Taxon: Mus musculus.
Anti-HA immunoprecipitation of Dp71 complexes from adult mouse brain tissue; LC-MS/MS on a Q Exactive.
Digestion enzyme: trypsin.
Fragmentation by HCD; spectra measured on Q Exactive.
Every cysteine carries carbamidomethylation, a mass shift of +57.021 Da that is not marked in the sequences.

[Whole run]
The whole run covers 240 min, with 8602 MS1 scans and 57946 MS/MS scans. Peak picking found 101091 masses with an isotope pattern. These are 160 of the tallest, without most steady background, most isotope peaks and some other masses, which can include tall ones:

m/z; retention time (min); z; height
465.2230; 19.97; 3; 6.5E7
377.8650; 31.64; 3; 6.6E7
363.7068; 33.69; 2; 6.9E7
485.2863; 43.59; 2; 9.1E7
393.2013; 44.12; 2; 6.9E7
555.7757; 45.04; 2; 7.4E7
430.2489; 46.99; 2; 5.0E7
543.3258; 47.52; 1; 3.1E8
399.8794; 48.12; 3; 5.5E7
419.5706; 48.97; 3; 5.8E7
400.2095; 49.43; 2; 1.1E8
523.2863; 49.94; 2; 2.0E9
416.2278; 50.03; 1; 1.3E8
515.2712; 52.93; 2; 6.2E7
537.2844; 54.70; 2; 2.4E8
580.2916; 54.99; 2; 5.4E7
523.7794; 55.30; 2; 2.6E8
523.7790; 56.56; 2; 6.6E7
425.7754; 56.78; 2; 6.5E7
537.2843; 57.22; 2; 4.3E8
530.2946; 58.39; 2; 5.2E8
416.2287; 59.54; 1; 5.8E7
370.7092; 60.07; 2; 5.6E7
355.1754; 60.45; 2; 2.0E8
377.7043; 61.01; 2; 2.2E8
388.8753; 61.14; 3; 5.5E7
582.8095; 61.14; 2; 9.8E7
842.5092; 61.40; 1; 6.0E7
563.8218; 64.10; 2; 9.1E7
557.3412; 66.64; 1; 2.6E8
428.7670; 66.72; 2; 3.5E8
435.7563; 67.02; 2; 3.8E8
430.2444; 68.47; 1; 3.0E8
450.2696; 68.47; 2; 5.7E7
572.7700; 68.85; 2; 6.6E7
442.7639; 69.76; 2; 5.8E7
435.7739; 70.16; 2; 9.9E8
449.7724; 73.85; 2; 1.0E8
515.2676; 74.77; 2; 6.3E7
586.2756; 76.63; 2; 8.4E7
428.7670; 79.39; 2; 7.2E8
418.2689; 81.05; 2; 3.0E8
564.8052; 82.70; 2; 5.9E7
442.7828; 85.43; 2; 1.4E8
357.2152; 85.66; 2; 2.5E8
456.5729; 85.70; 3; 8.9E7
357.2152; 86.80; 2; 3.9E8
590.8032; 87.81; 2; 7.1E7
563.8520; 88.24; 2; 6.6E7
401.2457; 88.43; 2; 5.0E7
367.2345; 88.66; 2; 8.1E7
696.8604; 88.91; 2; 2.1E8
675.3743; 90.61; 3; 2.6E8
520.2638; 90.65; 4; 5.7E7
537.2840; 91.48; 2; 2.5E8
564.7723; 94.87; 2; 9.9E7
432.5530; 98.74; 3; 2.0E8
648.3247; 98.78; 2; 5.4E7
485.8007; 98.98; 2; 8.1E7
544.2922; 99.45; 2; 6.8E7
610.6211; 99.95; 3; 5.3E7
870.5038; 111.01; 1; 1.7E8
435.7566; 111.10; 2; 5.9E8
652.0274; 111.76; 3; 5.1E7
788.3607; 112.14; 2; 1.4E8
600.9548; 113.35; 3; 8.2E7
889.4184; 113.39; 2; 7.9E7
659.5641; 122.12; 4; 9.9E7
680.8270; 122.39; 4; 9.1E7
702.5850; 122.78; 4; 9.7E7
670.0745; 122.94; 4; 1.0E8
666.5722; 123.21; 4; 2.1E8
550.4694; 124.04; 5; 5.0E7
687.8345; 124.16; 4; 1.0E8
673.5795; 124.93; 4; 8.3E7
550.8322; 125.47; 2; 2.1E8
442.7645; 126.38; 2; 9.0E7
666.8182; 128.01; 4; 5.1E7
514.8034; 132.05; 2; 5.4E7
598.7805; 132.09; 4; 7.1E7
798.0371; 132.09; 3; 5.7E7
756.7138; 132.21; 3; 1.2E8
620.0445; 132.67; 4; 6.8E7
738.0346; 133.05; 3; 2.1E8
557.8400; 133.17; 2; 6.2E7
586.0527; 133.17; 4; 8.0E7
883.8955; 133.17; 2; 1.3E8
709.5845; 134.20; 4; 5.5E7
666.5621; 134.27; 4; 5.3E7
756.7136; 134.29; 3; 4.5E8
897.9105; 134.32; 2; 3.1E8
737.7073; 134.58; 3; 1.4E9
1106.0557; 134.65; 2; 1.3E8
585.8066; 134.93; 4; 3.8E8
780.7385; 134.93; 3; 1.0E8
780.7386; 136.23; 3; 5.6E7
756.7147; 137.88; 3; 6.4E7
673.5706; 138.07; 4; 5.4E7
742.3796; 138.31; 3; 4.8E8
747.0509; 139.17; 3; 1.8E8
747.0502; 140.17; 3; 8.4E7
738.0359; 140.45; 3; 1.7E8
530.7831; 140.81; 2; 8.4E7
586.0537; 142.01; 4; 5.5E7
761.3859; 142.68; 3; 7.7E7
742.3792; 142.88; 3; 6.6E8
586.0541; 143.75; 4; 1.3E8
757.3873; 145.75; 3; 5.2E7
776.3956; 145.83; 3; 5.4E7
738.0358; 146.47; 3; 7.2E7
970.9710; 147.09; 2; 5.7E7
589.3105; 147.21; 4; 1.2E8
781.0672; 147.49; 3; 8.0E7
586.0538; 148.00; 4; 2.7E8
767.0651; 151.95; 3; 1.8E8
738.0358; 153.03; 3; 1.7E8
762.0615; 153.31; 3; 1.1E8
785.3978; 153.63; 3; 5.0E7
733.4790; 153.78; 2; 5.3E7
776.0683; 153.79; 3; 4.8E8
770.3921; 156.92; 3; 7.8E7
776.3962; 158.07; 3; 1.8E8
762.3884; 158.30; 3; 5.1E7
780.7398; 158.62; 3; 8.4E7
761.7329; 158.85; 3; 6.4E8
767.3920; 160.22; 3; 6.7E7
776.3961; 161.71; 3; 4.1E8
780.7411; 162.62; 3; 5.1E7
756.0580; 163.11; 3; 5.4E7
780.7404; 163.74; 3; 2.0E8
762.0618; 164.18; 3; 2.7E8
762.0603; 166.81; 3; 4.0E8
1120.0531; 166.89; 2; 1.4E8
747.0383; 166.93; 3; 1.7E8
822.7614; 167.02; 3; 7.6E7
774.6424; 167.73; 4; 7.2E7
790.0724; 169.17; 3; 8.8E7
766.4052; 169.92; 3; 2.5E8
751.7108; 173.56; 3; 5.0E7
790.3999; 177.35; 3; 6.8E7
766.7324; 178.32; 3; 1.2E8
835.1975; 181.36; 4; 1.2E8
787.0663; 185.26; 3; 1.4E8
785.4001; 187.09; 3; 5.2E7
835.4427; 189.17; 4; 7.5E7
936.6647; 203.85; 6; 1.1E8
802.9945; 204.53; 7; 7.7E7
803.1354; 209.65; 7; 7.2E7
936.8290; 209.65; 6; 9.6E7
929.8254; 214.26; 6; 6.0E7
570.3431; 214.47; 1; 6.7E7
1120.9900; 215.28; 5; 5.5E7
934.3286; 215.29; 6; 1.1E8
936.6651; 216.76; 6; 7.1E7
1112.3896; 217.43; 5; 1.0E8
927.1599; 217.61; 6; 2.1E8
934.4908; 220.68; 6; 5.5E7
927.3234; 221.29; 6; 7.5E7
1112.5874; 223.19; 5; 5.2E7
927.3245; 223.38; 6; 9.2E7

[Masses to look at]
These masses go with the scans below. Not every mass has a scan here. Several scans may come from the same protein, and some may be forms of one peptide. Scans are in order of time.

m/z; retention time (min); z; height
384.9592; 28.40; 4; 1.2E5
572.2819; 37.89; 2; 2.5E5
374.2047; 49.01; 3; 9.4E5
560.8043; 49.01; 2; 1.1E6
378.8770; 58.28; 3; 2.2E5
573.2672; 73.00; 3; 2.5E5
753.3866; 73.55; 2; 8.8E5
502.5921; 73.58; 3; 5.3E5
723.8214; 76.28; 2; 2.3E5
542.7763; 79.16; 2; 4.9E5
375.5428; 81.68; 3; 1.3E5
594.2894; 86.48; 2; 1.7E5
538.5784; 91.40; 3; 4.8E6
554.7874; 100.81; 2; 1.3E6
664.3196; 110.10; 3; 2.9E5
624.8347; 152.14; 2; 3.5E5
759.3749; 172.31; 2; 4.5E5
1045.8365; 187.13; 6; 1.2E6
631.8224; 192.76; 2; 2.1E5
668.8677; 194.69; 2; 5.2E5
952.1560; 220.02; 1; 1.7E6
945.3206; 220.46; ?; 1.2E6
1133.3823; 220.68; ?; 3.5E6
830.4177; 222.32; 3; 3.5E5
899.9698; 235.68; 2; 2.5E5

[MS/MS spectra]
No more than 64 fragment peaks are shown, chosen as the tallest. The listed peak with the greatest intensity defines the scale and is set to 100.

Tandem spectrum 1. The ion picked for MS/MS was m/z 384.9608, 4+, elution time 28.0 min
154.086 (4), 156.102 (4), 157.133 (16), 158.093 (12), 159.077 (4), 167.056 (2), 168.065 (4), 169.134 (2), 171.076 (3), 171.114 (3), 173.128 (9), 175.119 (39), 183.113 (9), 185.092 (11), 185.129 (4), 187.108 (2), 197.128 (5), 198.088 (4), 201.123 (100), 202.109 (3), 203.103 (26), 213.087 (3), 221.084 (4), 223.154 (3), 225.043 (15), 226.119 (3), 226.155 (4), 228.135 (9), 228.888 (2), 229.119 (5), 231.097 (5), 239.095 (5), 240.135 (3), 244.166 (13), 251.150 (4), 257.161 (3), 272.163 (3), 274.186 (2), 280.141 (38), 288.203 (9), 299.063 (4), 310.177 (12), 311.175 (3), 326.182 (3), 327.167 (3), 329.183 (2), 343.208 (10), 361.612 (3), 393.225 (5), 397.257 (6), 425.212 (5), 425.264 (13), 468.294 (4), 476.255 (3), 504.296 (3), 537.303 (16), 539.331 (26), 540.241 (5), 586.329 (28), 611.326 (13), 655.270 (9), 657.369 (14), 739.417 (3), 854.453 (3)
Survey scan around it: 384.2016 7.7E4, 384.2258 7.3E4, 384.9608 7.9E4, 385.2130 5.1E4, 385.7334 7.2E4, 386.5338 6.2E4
Leading candidate: KQSLEPDKADHIR
Certainty: very strong
Fragment assignments:
175.119 → y1
611.326 → y5
425.264 → y3
158.093 → y1-NH3
288.203 → y2
326.182 → b3-H2O
854.453 → y7
240.135 → b2-NH3
476.255 → y8²⁺
327.167 → b3-NH3
257.161 → b2
739.417 → y6
329.183 → int QSL

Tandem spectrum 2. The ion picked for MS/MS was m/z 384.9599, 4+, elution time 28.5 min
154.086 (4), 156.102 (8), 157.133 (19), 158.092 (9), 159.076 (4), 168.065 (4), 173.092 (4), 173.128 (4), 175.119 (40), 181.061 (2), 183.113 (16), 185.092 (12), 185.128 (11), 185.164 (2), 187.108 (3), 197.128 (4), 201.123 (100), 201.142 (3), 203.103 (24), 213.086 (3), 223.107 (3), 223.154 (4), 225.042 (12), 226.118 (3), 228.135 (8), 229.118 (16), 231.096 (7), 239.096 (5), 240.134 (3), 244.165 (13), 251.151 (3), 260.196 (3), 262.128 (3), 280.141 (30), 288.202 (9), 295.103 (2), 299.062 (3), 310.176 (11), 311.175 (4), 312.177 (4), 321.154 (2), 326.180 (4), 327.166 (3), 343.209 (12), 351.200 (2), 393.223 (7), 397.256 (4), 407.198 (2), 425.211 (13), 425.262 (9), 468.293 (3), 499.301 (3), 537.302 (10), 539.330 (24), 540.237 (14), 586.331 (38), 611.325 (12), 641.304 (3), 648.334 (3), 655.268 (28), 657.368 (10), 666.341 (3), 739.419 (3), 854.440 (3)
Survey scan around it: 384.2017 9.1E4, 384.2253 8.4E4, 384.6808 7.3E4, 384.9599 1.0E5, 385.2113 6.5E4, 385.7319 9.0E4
The same precursor as scan 1 and at about the same time. Shared peaks include scan 1's y1, y2, y3, y5, y6 and y7.
Leading candidate: KQSLEPDKADHIR
Certainty: very strong
Fragment assignments:
175.119 → y1
611.325 → y5
288.202 → y2
425.262 → y3
158.092 → y1-NH3
326.180 → b3-H2O
240.134 → b2-NH3
666.341 → b6-NH3
739.419 → y6
854.440 → y7
327.166 → b3-NH3

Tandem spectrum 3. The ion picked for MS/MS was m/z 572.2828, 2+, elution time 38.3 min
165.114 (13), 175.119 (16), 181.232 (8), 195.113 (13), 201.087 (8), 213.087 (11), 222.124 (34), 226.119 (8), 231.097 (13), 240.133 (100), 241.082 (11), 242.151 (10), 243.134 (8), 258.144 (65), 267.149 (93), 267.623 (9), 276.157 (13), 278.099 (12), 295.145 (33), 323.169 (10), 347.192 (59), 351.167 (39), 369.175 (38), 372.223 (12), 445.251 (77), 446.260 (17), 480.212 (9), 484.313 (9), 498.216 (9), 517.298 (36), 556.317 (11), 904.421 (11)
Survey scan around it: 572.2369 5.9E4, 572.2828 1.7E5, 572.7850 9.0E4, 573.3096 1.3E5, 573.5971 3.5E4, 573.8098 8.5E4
Leading candidate: (pyro)-QKEEEAVAEK
Certainty: very strong
Fragment assignments:
240.133 → b2
258.144 → y2-H2O
347.192 → y3
351.167 → b3-H2O
369.175 → b3
517.298 → y5
222.124 → b2-H2O
446.260 → y4
276.157 → y2
904.421 → y8
242.151 → int AVA
498.216 → b4
480.212 → b4-H2O
201.087 → int EA

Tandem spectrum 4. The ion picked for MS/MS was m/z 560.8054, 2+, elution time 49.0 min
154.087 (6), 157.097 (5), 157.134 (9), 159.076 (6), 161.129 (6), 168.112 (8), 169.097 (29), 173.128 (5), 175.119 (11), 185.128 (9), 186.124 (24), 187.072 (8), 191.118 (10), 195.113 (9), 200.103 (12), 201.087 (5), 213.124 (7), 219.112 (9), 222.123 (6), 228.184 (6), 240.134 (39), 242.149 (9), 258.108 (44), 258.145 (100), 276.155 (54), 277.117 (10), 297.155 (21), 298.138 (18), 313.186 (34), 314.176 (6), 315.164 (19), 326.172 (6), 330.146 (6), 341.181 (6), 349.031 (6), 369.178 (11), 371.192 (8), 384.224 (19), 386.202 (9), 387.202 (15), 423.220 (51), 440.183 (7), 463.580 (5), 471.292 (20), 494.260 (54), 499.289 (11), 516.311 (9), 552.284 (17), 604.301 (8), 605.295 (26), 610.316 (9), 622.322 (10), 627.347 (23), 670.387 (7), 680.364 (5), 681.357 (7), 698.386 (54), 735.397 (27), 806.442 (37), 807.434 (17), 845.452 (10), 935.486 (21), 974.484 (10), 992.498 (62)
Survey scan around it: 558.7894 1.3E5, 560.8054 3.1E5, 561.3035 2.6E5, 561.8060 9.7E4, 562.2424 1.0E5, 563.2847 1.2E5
Leading candidate: KGEALQAFEK
Certainty: very strong
Fragment assignments:
258.145 → y2-H2O
992.498 → y9
494.260 → y4
698.386 → b7
276.155 → y2
423.220 → y3
258.108 → int GEA
806.442 → y7
313.186 → int ALQ
169.097 → b2-NH3
735.397 → y6
605.295 → y5-NH3
186.124 → b2
627.347 → b6
297.155 → b3-H2O
935.486 → y8
471.292 → a5
315.164 → b3
384.224 → int ALQA
298.138 → b3-NH3
552.284 → parent-NH3²⁺
200.103 → int QA
499.289 → b5
369.178 → b4-NH3
974.484 → b9
191.118 → int AF-CO
845.452 → b8
277.117 → int FE
622.322 → y5
386.202 → b4
610.316 → b6-NH3
219.112 → int AF
157.134 → int AL-CO
185.128 → int AL
242.149 → int LQ
604.301 → y5-H2O
187.072 → int GE
371.192 → int GEAL
168.112 → b2-H2O
681.357 → b7-NH3
670.387 → a7
159.076 → int GE-CO
314.176 → b6²⁺
341.181 → b7-NH3²⁺
680.364 → b7-H2O
201.087 → int EA

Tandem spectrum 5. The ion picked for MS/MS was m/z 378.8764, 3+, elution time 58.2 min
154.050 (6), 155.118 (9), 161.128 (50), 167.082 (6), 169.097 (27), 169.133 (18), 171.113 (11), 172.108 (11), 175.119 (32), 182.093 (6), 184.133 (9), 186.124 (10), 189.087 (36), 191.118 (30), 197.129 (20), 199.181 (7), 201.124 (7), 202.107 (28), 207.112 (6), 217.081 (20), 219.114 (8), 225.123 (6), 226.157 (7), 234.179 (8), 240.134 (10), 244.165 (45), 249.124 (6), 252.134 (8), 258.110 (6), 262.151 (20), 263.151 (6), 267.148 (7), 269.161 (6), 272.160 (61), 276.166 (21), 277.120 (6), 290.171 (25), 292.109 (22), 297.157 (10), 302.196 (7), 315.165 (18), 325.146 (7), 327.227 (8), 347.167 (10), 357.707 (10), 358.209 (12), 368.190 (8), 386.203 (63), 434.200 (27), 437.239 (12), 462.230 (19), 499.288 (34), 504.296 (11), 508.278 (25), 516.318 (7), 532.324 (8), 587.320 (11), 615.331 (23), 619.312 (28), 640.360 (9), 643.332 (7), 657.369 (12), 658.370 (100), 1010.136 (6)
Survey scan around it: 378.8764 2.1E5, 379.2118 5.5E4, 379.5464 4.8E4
Against scan 4, this peptide measures about 14.01 Da heavier. The peaks in common include scan 4's b2, b3, b4 and b5. Moved by the same mass: that scan's y2 to 290.171, y3 to 437.239, y4 to 508.278.
Leading candidate: KGEALQAFEK(me)
Certainty: moderate
Could also be: KGEALQAFE(me)K [very weak]
Localization is not certain.
Fragment assignments for the first candidate:
386.203 → b4
272.160 → y2-H2O
161.128 → y1
499.288 → b5
619.312 → y5-NH3
169.097 → b2-NH3
290.171 → y2
508.278 → y4
315.165 → b3
358.209 → a4
437.239 → y3
186.124 → b2
297.157 → b3-H2O
368.190 → b4-H2O
258.110 → int GEA

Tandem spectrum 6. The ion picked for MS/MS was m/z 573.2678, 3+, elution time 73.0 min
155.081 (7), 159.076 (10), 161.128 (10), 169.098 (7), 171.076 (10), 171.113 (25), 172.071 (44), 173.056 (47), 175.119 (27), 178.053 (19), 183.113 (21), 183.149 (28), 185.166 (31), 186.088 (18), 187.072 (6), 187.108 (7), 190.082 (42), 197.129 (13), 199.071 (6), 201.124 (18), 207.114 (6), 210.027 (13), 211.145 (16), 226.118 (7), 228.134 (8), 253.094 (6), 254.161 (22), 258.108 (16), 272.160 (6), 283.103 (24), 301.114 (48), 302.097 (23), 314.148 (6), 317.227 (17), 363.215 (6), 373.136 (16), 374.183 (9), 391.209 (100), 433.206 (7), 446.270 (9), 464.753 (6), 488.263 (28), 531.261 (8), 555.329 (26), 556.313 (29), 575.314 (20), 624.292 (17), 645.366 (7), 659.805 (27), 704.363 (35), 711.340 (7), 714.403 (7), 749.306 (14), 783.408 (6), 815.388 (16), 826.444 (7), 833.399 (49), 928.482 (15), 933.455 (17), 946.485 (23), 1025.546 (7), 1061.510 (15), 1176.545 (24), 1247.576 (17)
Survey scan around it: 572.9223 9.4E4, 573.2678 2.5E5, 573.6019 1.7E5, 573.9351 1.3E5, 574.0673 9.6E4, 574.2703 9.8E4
Leading candidate: DGQVAADDLEEEREK(me)
Certainty: weak
Could also be: DGQVAADDLEEERE(me)K [very weak]; DGQVAADDLEEER(me)EK [very weak]
Localization is not certain.
Fragment assignments for the first candidate:
833.399 → y6
301.114 → b3
173.056 → b2
704.363 → y5
659.805 → y11²⁺
283.103 → b3-H2O
1176.545 → y9
946.485 → y7
302.097 → int ADD
575.314 → y4
624.292 → y10²⁺
1247.576 → y10
815.388 → y6-H2O
258.108 → int AAD
373.136 → int AADD
1061.510 → y8
161.128 → y1
446.270 → y3
531.261 → y8²⁺
272.160 → y2-H2O

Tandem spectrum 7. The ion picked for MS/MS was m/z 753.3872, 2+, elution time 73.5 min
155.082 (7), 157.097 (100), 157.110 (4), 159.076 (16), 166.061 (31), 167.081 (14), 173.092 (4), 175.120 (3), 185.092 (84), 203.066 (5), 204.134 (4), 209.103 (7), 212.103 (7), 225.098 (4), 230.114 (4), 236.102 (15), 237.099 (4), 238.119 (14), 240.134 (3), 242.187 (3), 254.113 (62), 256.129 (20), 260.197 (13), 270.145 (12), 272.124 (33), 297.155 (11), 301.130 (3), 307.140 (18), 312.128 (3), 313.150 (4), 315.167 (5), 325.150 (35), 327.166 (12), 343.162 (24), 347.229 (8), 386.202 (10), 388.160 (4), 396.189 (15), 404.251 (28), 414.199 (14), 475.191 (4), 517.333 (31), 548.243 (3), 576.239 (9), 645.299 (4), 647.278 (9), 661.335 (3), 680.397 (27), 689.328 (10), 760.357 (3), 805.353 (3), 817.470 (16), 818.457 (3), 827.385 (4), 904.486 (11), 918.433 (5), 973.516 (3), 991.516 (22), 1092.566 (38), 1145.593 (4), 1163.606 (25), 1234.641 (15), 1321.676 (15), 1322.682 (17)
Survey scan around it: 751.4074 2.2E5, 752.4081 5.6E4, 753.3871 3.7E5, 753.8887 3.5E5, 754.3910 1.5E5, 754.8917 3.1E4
Leading candidate: SPSAATSSHYLGSLK
Certainty: very strong
Fragment assignments:
157.097 → a2
185.092 → b2
254.113 → b3-H2O
1092.566 → y10
325.150 → b4-H2O
272.124 → b3
517.333 → y5
404.251 → y4
680.397 → y6
1163.606 → y11
343.162 → b4
991.516 → y9
256.129 → int PSA
1322.682 → y13 isotope
159.076 → int SA
1234.641 → y12
396.189 → b5-H2O
1321.676 → y13
167.081 → b2-H2O
238.119 → int PSA-H2O
414.199 → b5
260.197 → y2
327.166 → int PSAA
904.486 → y8
386.202 → a5
347.229 → y3
212.103 → int SAA-H2O
155.082 → int AT-H2O
315.167 → a4
388.160 → int SHY
225.098 → int SH
230.114 → int SAA
475.191 → int SSHY
1145.593 → y11-H2O
173.092 → int AT
973.516 → y9-H2O
312.128 → int SSH
661.335 → y13²⁺
301.130 → int HY
242.187 → y2-H2O

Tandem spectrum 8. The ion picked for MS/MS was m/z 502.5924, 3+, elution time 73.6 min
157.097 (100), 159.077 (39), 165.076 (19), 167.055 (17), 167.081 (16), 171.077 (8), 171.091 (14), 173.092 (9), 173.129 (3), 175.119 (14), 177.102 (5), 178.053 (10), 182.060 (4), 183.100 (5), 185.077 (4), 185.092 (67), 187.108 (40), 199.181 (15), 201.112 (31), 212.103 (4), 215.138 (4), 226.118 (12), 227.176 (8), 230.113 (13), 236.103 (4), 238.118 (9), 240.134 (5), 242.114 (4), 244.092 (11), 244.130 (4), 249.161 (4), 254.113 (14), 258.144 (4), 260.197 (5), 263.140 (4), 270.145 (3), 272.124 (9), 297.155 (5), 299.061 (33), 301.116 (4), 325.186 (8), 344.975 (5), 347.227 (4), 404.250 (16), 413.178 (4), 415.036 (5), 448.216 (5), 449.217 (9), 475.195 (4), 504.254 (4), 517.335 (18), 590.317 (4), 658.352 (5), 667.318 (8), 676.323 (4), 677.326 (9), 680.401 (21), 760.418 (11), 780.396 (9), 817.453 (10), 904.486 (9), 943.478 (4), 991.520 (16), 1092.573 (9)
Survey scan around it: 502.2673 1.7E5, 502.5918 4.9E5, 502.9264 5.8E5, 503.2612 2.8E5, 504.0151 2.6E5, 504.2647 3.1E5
Same neutral mass as scan 7, in a different charge state and at about the same time. Shared peaks include scan 7's y2, y3, y4, y5, y6, y8, y9 and y10.
Leading candidate: SPSAATSSHYLGSLK
Certainty: very strong
Fragment assignments:
157.097 → a2
185.092 → b2
159.077 → int SA
680.401 → y6
517.335 → y5
404.250 → y4
991.520 → y9
167.081 → b2-H2O
254.113 → b3-H2O
230.113 → int SAA
817.453 → y7
904.486 → y8
1092.573 → y10
272.124 → b3
173.092 → int AT
240.134 → int LGS-H2O
260.197 → y2
212.103 → int SAA-H2O
258.144 → int LGS
244.130 → a3
347.227 → y3
475.195 → int SSHY
413.178 → int TSSH

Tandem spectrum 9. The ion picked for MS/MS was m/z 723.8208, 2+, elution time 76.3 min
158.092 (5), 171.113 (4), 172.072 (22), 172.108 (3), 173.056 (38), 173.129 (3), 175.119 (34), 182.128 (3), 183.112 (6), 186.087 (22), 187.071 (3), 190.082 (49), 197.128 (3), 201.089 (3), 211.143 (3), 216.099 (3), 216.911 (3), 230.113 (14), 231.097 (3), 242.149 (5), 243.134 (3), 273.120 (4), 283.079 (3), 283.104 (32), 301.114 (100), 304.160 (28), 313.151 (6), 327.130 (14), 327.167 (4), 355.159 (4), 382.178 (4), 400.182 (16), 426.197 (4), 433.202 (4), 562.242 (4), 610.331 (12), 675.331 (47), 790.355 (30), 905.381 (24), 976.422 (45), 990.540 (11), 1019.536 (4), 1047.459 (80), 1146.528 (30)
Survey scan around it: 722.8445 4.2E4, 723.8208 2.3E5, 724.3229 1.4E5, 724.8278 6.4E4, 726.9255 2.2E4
Leading candidate: DGQVAADDLEEER
Certainty: very strong
Fragment assignments:
301.114 → b3
1047.459 → y9
675.331 → y5
976.422 → y8
173.056 → b2
175.119 → y1
283.104 → b3-H2O
790.355 → y6
1146.528 → y10
304.160 → y2
905.381 → y7
186.087 → int GQ
400.182 → b4
242.149 → int VAA
158.092 → y1-NH3
273.120 → a3
171.113 → int VA
562.242 → y4
433.202 → y3
187.071 → int AD
243.134 → int LE

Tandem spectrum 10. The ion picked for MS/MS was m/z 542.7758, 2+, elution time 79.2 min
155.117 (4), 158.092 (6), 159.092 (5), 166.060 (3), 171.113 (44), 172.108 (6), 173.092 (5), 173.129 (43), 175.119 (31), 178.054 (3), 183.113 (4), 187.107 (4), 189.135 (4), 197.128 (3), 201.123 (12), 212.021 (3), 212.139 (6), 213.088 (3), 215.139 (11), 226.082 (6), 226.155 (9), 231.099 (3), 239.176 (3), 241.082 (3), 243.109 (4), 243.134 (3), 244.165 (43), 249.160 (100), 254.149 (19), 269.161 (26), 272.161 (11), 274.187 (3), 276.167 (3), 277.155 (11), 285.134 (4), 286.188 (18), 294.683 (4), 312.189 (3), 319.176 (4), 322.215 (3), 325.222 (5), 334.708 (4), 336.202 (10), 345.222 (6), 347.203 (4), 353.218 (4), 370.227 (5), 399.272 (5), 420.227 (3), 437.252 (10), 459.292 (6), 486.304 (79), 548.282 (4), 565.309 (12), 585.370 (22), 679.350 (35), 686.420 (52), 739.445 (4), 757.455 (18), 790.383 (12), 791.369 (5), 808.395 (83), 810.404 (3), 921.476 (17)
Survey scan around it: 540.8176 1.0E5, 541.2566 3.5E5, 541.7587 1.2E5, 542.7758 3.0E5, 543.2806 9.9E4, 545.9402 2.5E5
Leading candidate: YLENQTFR(me)
Certainty: strong
Fragment assignments:
249.160 → a2
808.395 → y6
679.350 → y5
921.476 → y7
565.309 → y4
790.383 → y6-H2O
277.155 → b2
336.202 → y2
437.252 → y3
172.108 → y1-NH3
791.369 → y6-NH3
548.282 → y4-NH3
319.176 → y2-NH3
189.135 → y1
420.227 → y3-NH3

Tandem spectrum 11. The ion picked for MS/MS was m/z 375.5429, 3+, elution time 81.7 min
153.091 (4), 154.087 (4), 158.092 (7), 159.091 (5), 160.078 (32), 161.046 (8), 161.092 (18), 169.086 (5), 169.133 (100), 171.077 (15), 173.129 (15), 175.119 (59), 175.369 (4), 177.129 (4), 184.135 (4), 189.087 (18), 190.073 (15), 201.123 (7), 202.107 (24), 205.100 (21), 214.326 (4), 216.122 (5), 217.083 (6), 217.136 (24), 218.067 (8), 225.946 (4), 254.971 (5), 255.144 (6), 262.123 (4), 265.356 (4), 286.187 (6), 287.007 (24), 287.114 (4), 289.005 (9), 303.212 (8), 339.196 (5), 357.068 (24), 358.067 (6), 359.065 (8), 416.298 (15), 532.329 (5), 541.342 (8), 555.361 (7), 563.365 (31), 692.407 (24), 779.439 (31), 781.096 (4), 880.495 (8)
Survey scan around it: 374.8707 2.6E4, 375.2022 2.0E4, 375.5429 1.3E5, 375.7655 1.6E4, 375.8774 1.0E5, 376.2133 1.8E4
Leading candidate: LMTSEFLKR
Certainty: very strong
Fragment assignments:
175.119 → y1
563.365 → y4
779.439 → y6
217.136 → a2
692.407 → y5
416.298 → y3
303.212 → y2
880.495 → y7
158.092 → y1-NH3
286.187 → y2-NH3

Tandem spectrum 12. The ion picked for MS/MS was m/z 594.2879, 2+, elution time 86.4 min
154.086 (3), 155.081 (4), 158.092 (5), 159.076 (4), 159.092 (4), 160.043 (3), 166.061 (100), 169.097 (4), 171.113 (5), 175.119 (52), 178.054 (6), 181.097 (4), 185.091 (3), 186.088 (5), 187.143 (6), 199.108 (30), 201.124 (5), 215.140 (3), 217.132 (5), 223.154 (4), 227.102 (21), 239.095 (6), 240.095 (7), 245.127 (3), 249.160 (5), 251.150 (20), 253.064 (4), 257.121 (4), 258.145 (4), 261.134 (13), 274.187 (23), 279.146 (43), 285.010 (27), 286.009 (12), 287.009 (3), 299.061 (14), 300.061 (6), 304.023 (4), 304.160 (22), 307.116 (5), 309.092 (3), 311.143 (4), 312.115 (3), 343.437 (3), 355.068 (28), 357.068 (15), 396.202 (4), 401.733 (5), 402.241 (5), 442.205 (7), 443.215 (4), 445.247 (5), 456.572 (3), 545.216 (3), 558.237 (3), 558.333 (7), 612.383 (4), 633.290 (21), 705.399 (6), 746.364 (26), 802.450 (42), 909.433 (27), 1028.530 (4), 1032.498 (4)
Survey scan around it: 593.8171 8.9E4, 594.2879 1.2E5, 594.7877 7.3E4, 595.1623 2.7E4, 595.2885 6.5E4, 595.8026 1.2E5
Leading candidate: (fo)-HLYLAEEER
Certainty: strong
Fragment assignments:
166.061 → b1
175.119 → y1
279.146 → b2
909.433 → y7
746.364 → y6
304.160 → y2
633.290 → y5
251.150 → a2
261.134 → b2-H2O
442.205 → b3
158.092 → y1-NH3
443.215 → int LAEE
545.216 → y4-NH3

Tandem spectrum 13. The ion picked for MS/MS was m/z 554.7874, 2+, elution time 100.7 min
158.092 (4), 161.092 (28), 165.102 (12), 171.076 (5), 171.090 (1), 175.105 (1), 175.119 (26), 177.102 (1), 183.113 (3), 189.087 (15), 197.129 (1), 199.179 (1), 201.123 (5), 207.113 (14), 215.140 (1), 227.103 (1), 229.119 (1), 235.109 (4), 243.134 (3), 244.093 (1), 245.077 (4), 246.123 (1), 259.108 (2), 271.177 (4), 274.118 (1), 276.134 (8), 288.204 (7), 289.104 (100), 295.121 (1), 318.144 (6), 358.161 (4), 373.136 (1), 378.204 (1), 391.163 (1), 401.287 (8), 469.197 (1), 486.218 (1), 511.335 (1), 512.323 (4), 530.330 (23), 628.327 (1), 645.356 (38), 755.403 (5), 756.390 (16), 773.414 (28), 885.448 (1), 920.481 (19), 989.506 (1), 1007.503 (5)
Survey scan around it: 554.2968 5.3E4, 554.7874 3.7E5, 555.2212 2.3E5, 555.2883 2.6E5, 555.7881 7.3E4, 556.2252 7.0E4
Leading candidate: TSFQDELIR
Certainty: very strong
Fragment assignments:
645.356 → y5
161.092 → a2
773.414 → y6
175.119 → y1
530.330 → y4
920.481 → y7
756.390 → y6-NH3
189.087 → b2
207.113 → int SF-CO
401.287 → y3
276.134 → int FQ
288.204 → y2
318.144 → b3-H2O
171.076 → b2-H2O
755.403 → y6-H2O
512.323 → y4-H2O
245.077 → int DE
235.109 → int SF
158.092 → y1-NH3
358.161 → int DEL
271.177 → y2-NH3
243.134 → int EL
244.093 → int QD
373.136 → int QDE
486.218 → int QDEL
215.140 → int EL-CO
628.327 → y5-NH3
989.506 → y8-H2O
391.163 → int FQD
378.204 → y6-H2O²⁺

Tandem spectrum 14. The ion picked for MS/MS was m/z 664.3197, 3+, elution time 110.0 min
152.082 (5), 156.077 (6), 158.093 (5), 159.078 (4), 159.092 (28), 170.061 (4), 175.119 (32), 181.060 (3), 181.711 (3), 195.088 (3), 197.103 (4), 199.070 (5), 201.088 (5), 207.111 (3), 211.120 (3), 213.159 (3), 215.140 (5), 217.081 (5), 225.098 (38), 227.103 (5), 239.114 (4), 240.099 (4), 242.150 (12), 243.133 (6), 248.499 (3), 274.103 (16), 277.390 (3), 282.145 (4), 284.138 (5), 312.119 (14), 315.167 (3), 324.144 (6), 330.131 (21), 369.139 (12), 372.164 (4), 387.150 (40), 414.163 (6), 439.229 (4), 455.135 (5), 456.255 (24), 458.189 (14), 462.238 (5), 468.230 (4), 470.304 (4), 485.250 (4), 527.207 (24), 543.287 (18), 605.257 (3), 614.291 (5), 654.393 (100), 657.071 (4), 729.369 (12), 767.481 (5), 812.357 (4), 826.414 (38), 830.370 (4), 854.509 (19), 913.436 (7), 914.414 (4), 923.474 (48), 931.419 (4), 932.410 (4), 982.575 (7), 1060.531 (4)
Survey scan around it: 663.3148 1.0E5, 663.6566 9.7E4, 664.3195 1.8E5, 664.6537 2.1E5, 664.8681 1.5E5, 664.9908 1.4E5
Leading candidate: HSFLESETHPPWSPPSR
Certainty: very strong
Fragment assignments:
923.474 → y8
225.098 → b2
826.414 → y7
175.119 → y1
159.092 → imm. W
456.255 → y4
543.287 → y5
729.369 → y6
243.133 → b4²⁺
217.081 → int ES
284.138 → int PW
462.238 → y8²⁺
158.093 → y1-NH3
614.291 → b5
199.070 → int ES-H2O
1060.531 → y9
830.370 → b7
439.229 → y4-NH3
282.145 → int SPP
239.114 → int TH
812.357 → b7-H2O
931.419 → b8
485.250 → b4
197.103 → a2
372.164 → b3
211.120 → int TH-CO

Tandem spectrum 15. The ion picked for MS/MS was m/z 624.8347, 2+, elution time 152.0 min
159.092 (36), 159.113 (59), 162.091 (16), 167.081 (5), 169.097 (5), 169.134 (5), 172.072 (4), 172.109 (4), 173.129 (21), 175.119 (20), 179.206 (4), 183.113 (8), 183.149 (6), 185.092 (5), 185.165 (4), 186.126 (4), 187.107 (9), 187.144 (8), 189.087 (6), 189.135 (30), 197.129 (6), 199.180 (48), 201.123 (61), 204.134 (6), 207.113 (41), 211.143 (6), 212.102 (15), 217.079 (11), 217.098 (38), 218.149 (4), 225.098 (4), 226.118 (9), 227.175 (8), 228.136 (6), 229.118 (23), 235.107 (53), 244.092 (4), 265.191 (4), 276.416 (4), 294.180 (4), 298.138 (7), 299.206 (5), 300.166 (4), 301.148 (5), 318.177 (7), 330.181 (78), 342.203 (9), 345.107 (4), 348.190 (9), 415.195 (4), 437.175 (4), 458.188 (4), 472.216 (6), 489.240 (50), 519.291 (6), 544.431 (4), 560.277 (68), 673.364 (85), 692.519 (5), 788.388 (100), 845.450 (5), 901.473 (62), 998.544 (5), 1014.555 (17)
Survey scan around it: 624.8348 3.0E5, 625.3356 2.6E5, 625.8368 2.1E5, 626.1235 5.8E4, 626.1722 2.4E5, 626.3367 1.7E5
Leading candidate: FSLIDLAGNER(me)
Certainty: weak
Could also be: FSLIDLAGNE(me)R [very weak]
Localization is not certain.
Fragment assignments for the first candidate:
788.388 → y7
673.364 → y6
330.181 → b3-H2O
560.277 → y5
901.473 → y8
201.123 → int SL
235.107 → b2
489.240 → y4
199.180 → int LI-CO
207.113 → a2
217.098 → b2-H2O
189.135 → y1
229.118 → int ID
173.129 → int SL-CO
1014.555 → y9
342.203 → int LID
348.190 → b3
183.113 → int SL-H2O
227.175 → int LI
318.177 → y2
472.216 → y4-NH3
301.148 → y2-NH3
244.092 → int NE
172.109 → y1-NH3
415.195 → y3-NH3
300.166 → y2-H2O
172.072 → int GN

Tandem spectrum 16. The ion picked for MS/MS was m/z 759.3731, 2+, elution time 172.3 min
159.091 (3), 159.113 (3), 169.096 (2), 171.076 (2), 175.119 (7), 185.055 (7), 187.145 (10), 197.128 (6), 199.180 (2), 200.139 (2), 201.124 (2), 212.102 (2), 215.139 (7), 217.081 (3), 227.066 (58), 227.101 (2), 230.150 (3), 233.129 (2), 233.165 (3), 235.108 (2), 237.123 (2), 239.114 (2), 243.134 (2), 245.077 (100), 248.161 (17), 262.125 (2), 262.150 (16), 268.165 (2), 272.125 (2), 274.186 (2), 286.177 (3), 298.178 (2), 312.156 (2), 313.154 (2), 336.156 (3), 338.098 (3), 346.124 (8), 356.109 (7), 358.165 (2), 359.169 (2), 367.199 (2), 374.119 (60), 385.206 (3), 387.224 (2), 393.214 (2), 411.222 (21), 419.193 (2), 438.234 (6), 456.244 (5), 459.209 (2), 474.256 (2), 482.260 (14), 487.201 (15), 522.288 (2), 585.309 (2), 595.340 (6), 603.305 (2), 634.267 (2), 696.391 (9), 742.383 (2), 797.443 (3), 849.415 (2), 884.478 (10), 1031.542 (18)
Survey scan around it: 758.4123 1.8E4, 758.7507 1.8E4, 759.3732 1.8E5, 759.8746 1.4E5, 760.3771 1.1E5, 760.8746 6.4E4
Leading candidate: (ac)-SDEIFSTTLAYTK
Certainty: very strong
Fragment assignments:
245.077 → b2
374.119 → b3
227.066 → b2-H2O
411.222 → y3
1031.542 → y9
248.161 → y2
487.201 → b4
482.260 → y4
187.145 → int TL-CO
884.478 → y8
696.391 → y6
346.124 → a3
215.139 → int TL
356.109 → b3-H2O
197.128 → int TL-H2O
595.340 → y5
230.150 → y2-H2O
286.177 → int TLA
797.443 → y7
217.081 → a2
336.156 → int FST
235.108 → int FS
393.214 → y3-H2O
459.209 → a4
243.134 → int EI
387.224 → int TTLA
634.267 → b5
268.165 → int TLA-H2O

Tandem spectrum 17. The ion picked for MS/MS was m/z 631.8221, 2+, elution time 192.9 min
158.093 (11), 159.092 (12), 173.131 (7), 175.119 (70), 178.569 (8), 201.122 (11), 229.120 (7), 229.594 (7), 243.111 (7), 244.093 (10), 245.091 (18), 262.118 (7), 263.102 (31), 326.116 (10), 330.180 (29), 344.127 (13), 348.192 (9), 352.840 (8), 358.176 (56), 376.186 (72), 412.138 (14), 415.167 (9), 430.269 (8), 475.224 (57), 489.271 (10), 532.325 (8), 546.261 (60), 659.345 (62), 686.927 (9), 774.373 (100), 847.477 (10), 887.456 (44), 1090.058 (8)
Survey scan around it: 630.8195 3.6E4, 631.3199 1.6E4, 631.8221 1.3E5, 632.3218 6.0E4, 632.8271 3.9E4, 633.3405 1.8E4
Leading candidate: (fo)-FSLIDLAGNER
Certainty: moderate
Could also be: FS(fo)LIDLAGNER [very weak]
Localization is not certain.
Fragment assignments for the first candidate:
774.373 → y7
376.186 → b3
175.119 → y1
659.345 → y6
546.261 → y5
475.224 → y4
358.176 → b3-H2O
887.456 → y8
263.102 → b2
330.180 → y6²⁺
245.091 → b2-H2O
158.093 → y1-NH3
201.122 → int SL
244.093 → int NE
489.271 → b4
348.192 → a3
243.111 → int AGN
229.120 → int ID

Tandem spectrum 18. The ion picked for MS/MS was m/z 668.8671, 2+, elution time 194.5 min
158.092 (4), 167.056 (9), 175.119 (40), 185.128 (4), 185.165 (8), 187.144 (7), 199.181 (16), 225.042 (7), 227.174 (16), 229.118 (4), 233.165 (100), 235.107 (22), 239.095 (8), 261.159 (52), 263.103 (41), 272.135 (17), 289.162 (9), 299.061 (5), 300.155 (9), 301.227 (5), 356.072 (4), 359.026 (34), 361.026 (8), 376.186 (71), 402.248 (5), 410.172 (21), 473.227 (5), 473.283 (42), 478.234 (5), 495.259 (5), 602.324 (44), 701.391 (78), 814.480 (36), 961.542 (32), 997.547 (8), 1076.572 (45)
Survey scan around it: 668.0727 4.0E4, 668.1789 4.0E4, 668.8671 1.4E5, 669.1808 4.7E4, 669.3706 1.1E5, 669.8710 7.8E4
Leading candidate: LFDFLVEAINR
Certainty: very strong
Fragment assignments:
233.165 → a2
701.391 → y6
376.186 → b3
261.159 → b2
1076.572 → y9
602.324 → y5
473.283 → y4
263.103 → int FD
175.119 → y1
814.480 → y7
961.542 → y8
235.107 → int FD-CO
410.172 → int FDF
272.135 → y2-NH3
289.162 → y2
300.155 → int VEA
402.248 → y3
229.118 → int VE
185.128 → int AI
158.092 → y1-NH3

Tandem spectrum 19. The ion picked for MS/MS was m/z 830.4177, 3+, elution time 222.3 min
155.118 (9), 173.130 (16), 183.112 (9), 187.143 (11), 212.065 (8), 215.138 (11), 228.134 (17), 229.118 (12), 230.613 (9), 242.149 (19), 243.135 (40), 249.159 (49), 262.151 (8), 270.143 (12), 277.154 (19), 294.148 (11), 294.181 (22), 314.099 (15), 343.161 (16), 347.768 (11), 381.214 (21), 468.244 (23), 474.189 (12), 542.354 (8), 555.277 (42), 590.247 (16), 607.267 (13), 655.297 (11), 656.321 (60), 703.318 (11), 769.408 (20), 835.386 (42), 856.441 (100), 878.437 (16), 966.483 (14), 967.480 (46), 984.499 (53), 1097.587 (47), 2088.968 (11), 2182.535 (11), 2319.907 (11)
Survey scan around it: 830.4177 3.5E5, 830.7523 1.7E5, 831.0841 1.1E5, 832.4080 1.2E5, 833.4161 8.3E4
Leading candidate: IYSENLDLEDSLLQSLTSSSFK
Certainty: very strong
Fragment assignments:
856.441 → y8
656.321 → y6
984.499 → y9
249.159 → a2
1097.587 → y10
967.480 → y9-NH3
555.277 → y5
835.386 → b7
243.135 → int LE
468.244 → y4
294.181 → y2
381.214 → y3
769.408 → y7
277.154 → b2
242.149 → int LQ
228.134 → int NL
343.161 → int NLD
590.247 → b5-NH3
966.483 → y9-H2O
607.267 → b5
229.118 → int LD
187.143 → int LT-CO
215.138 → int LT

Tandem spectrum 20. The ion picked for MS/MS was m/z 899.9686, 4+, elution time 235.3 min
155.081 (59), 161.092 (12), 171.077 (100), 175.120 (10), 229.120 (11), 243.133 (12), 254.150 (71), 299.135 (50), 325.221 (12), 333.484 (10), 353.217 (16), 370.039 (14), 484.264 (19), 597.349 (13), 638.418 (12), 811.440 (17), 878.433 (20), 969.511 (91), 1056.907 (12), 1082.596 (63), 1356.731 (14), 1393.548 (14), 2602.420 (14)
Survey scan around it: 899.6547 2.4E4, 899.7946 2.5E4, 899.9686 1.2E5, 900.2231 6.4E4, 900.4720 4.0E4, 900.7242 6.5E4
Leading candidate: STQPGVVASQVLDLRDEEFAVSSVLASDVIHATR
Certainty: very weak
Could also be: GPVFSVPVGEIKPQGVYDIPPTQGVYAIPPSACR via the M+1 peak [very weak]; GPVFSVPVGEIKPQGVYDIPPTQ(deam)GVYAIPPSACR [very weak]; GPVFSVPVGEIKPQ(deam)GVYDIPPTQGVYAIPPSACR [very weak]
Fragment assignments for the first candidate:
171.077 → b2-H2O
969.511 → y9
254.150 → int PGV
1082.596 → y10
155.081 → int PG
299.135 → b3-H2O
484.264 → y4
811.440 → y7
353.217 → int PGVV
597.349 → y5
161.092 → a2
229.120 → int LD
175.120 → y1

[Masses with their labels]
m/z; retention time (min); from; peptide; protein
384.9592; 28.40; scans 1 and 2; KQSLEPDKADHIR; Map9
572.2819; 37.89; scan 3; (pyro)-QKEEEAVAEK; Map9
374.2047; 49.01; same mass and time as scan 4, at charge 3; KGEALQAFEK; Map9
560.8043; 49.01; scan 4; KGEALQAFEK; Map9
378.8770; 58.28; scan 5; KGEALQAFEK(me) (site uncertain); Map9
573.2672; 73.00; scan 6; DGQVAADDLEEEREK(me) (site uncertain); Map9
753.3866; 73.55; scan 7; SPSAATSSHYLGSLK; Map9
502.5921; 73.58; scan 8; SPSAATSSHYLGSLK; Map9
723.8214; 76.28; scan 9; DGQVAADDLEEER; Map9
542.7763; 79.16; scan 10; YLENQTFR(me); Kif2a
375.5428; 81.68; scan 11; LMTSEFLKR; Map9
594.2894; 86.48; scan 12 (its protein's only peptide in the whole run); (fo)-HLYLAEEER; Ccdc59 (rests on one peptide)
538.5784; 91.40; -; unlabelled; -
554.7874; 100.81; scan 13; TSFQDELIR; Map9
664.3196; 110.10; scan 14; HSFLESETHPPWSPPSR; Map9
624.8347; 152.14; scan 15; FSLIDLAGNER(me) (site uncertain); Kif2a
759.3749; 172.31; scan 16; (ac)-SDEIFSTTLAYTK; Map9
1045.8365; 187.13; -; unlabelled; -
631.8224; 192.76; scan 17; (fo)-FSLIDLAGNER (site uncertain); Kif2a
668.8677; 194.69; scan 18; LFDFLVEAINR; Myo1f
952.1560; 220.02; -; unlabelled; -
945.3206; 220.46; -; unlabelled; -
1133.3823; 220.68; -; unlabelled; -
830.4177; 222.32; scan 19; IYSENLDLEDSLLQSLTSSSFK; Map9
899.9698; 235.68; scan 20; STQPGVVASQVLDLRDEEFAVSSVLASDVIHATR (only a guess); Cdc42bpb, if the peptide is right

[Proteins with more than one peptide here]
- Scans 1, 2, 3, 4, 5, 6, 7, 8, 9, 11, 13, 14, 16 and 19: 11 peptides of Microtubule-associated protein 9 (Map9, Q3TRR0). These scans cover residues 2-14, 22-30, 228-249, 304-318, 374-382, 389-403, 412-424, 508-517, 542-551 and 623-639 of its 646 residues.
- Scans 10, 15 and 17: 2 peptides of Kinesin-like protein KIF2A (Kif2a, P28740). These scans cover residues 267-274 and 452-462 of its 705 residues.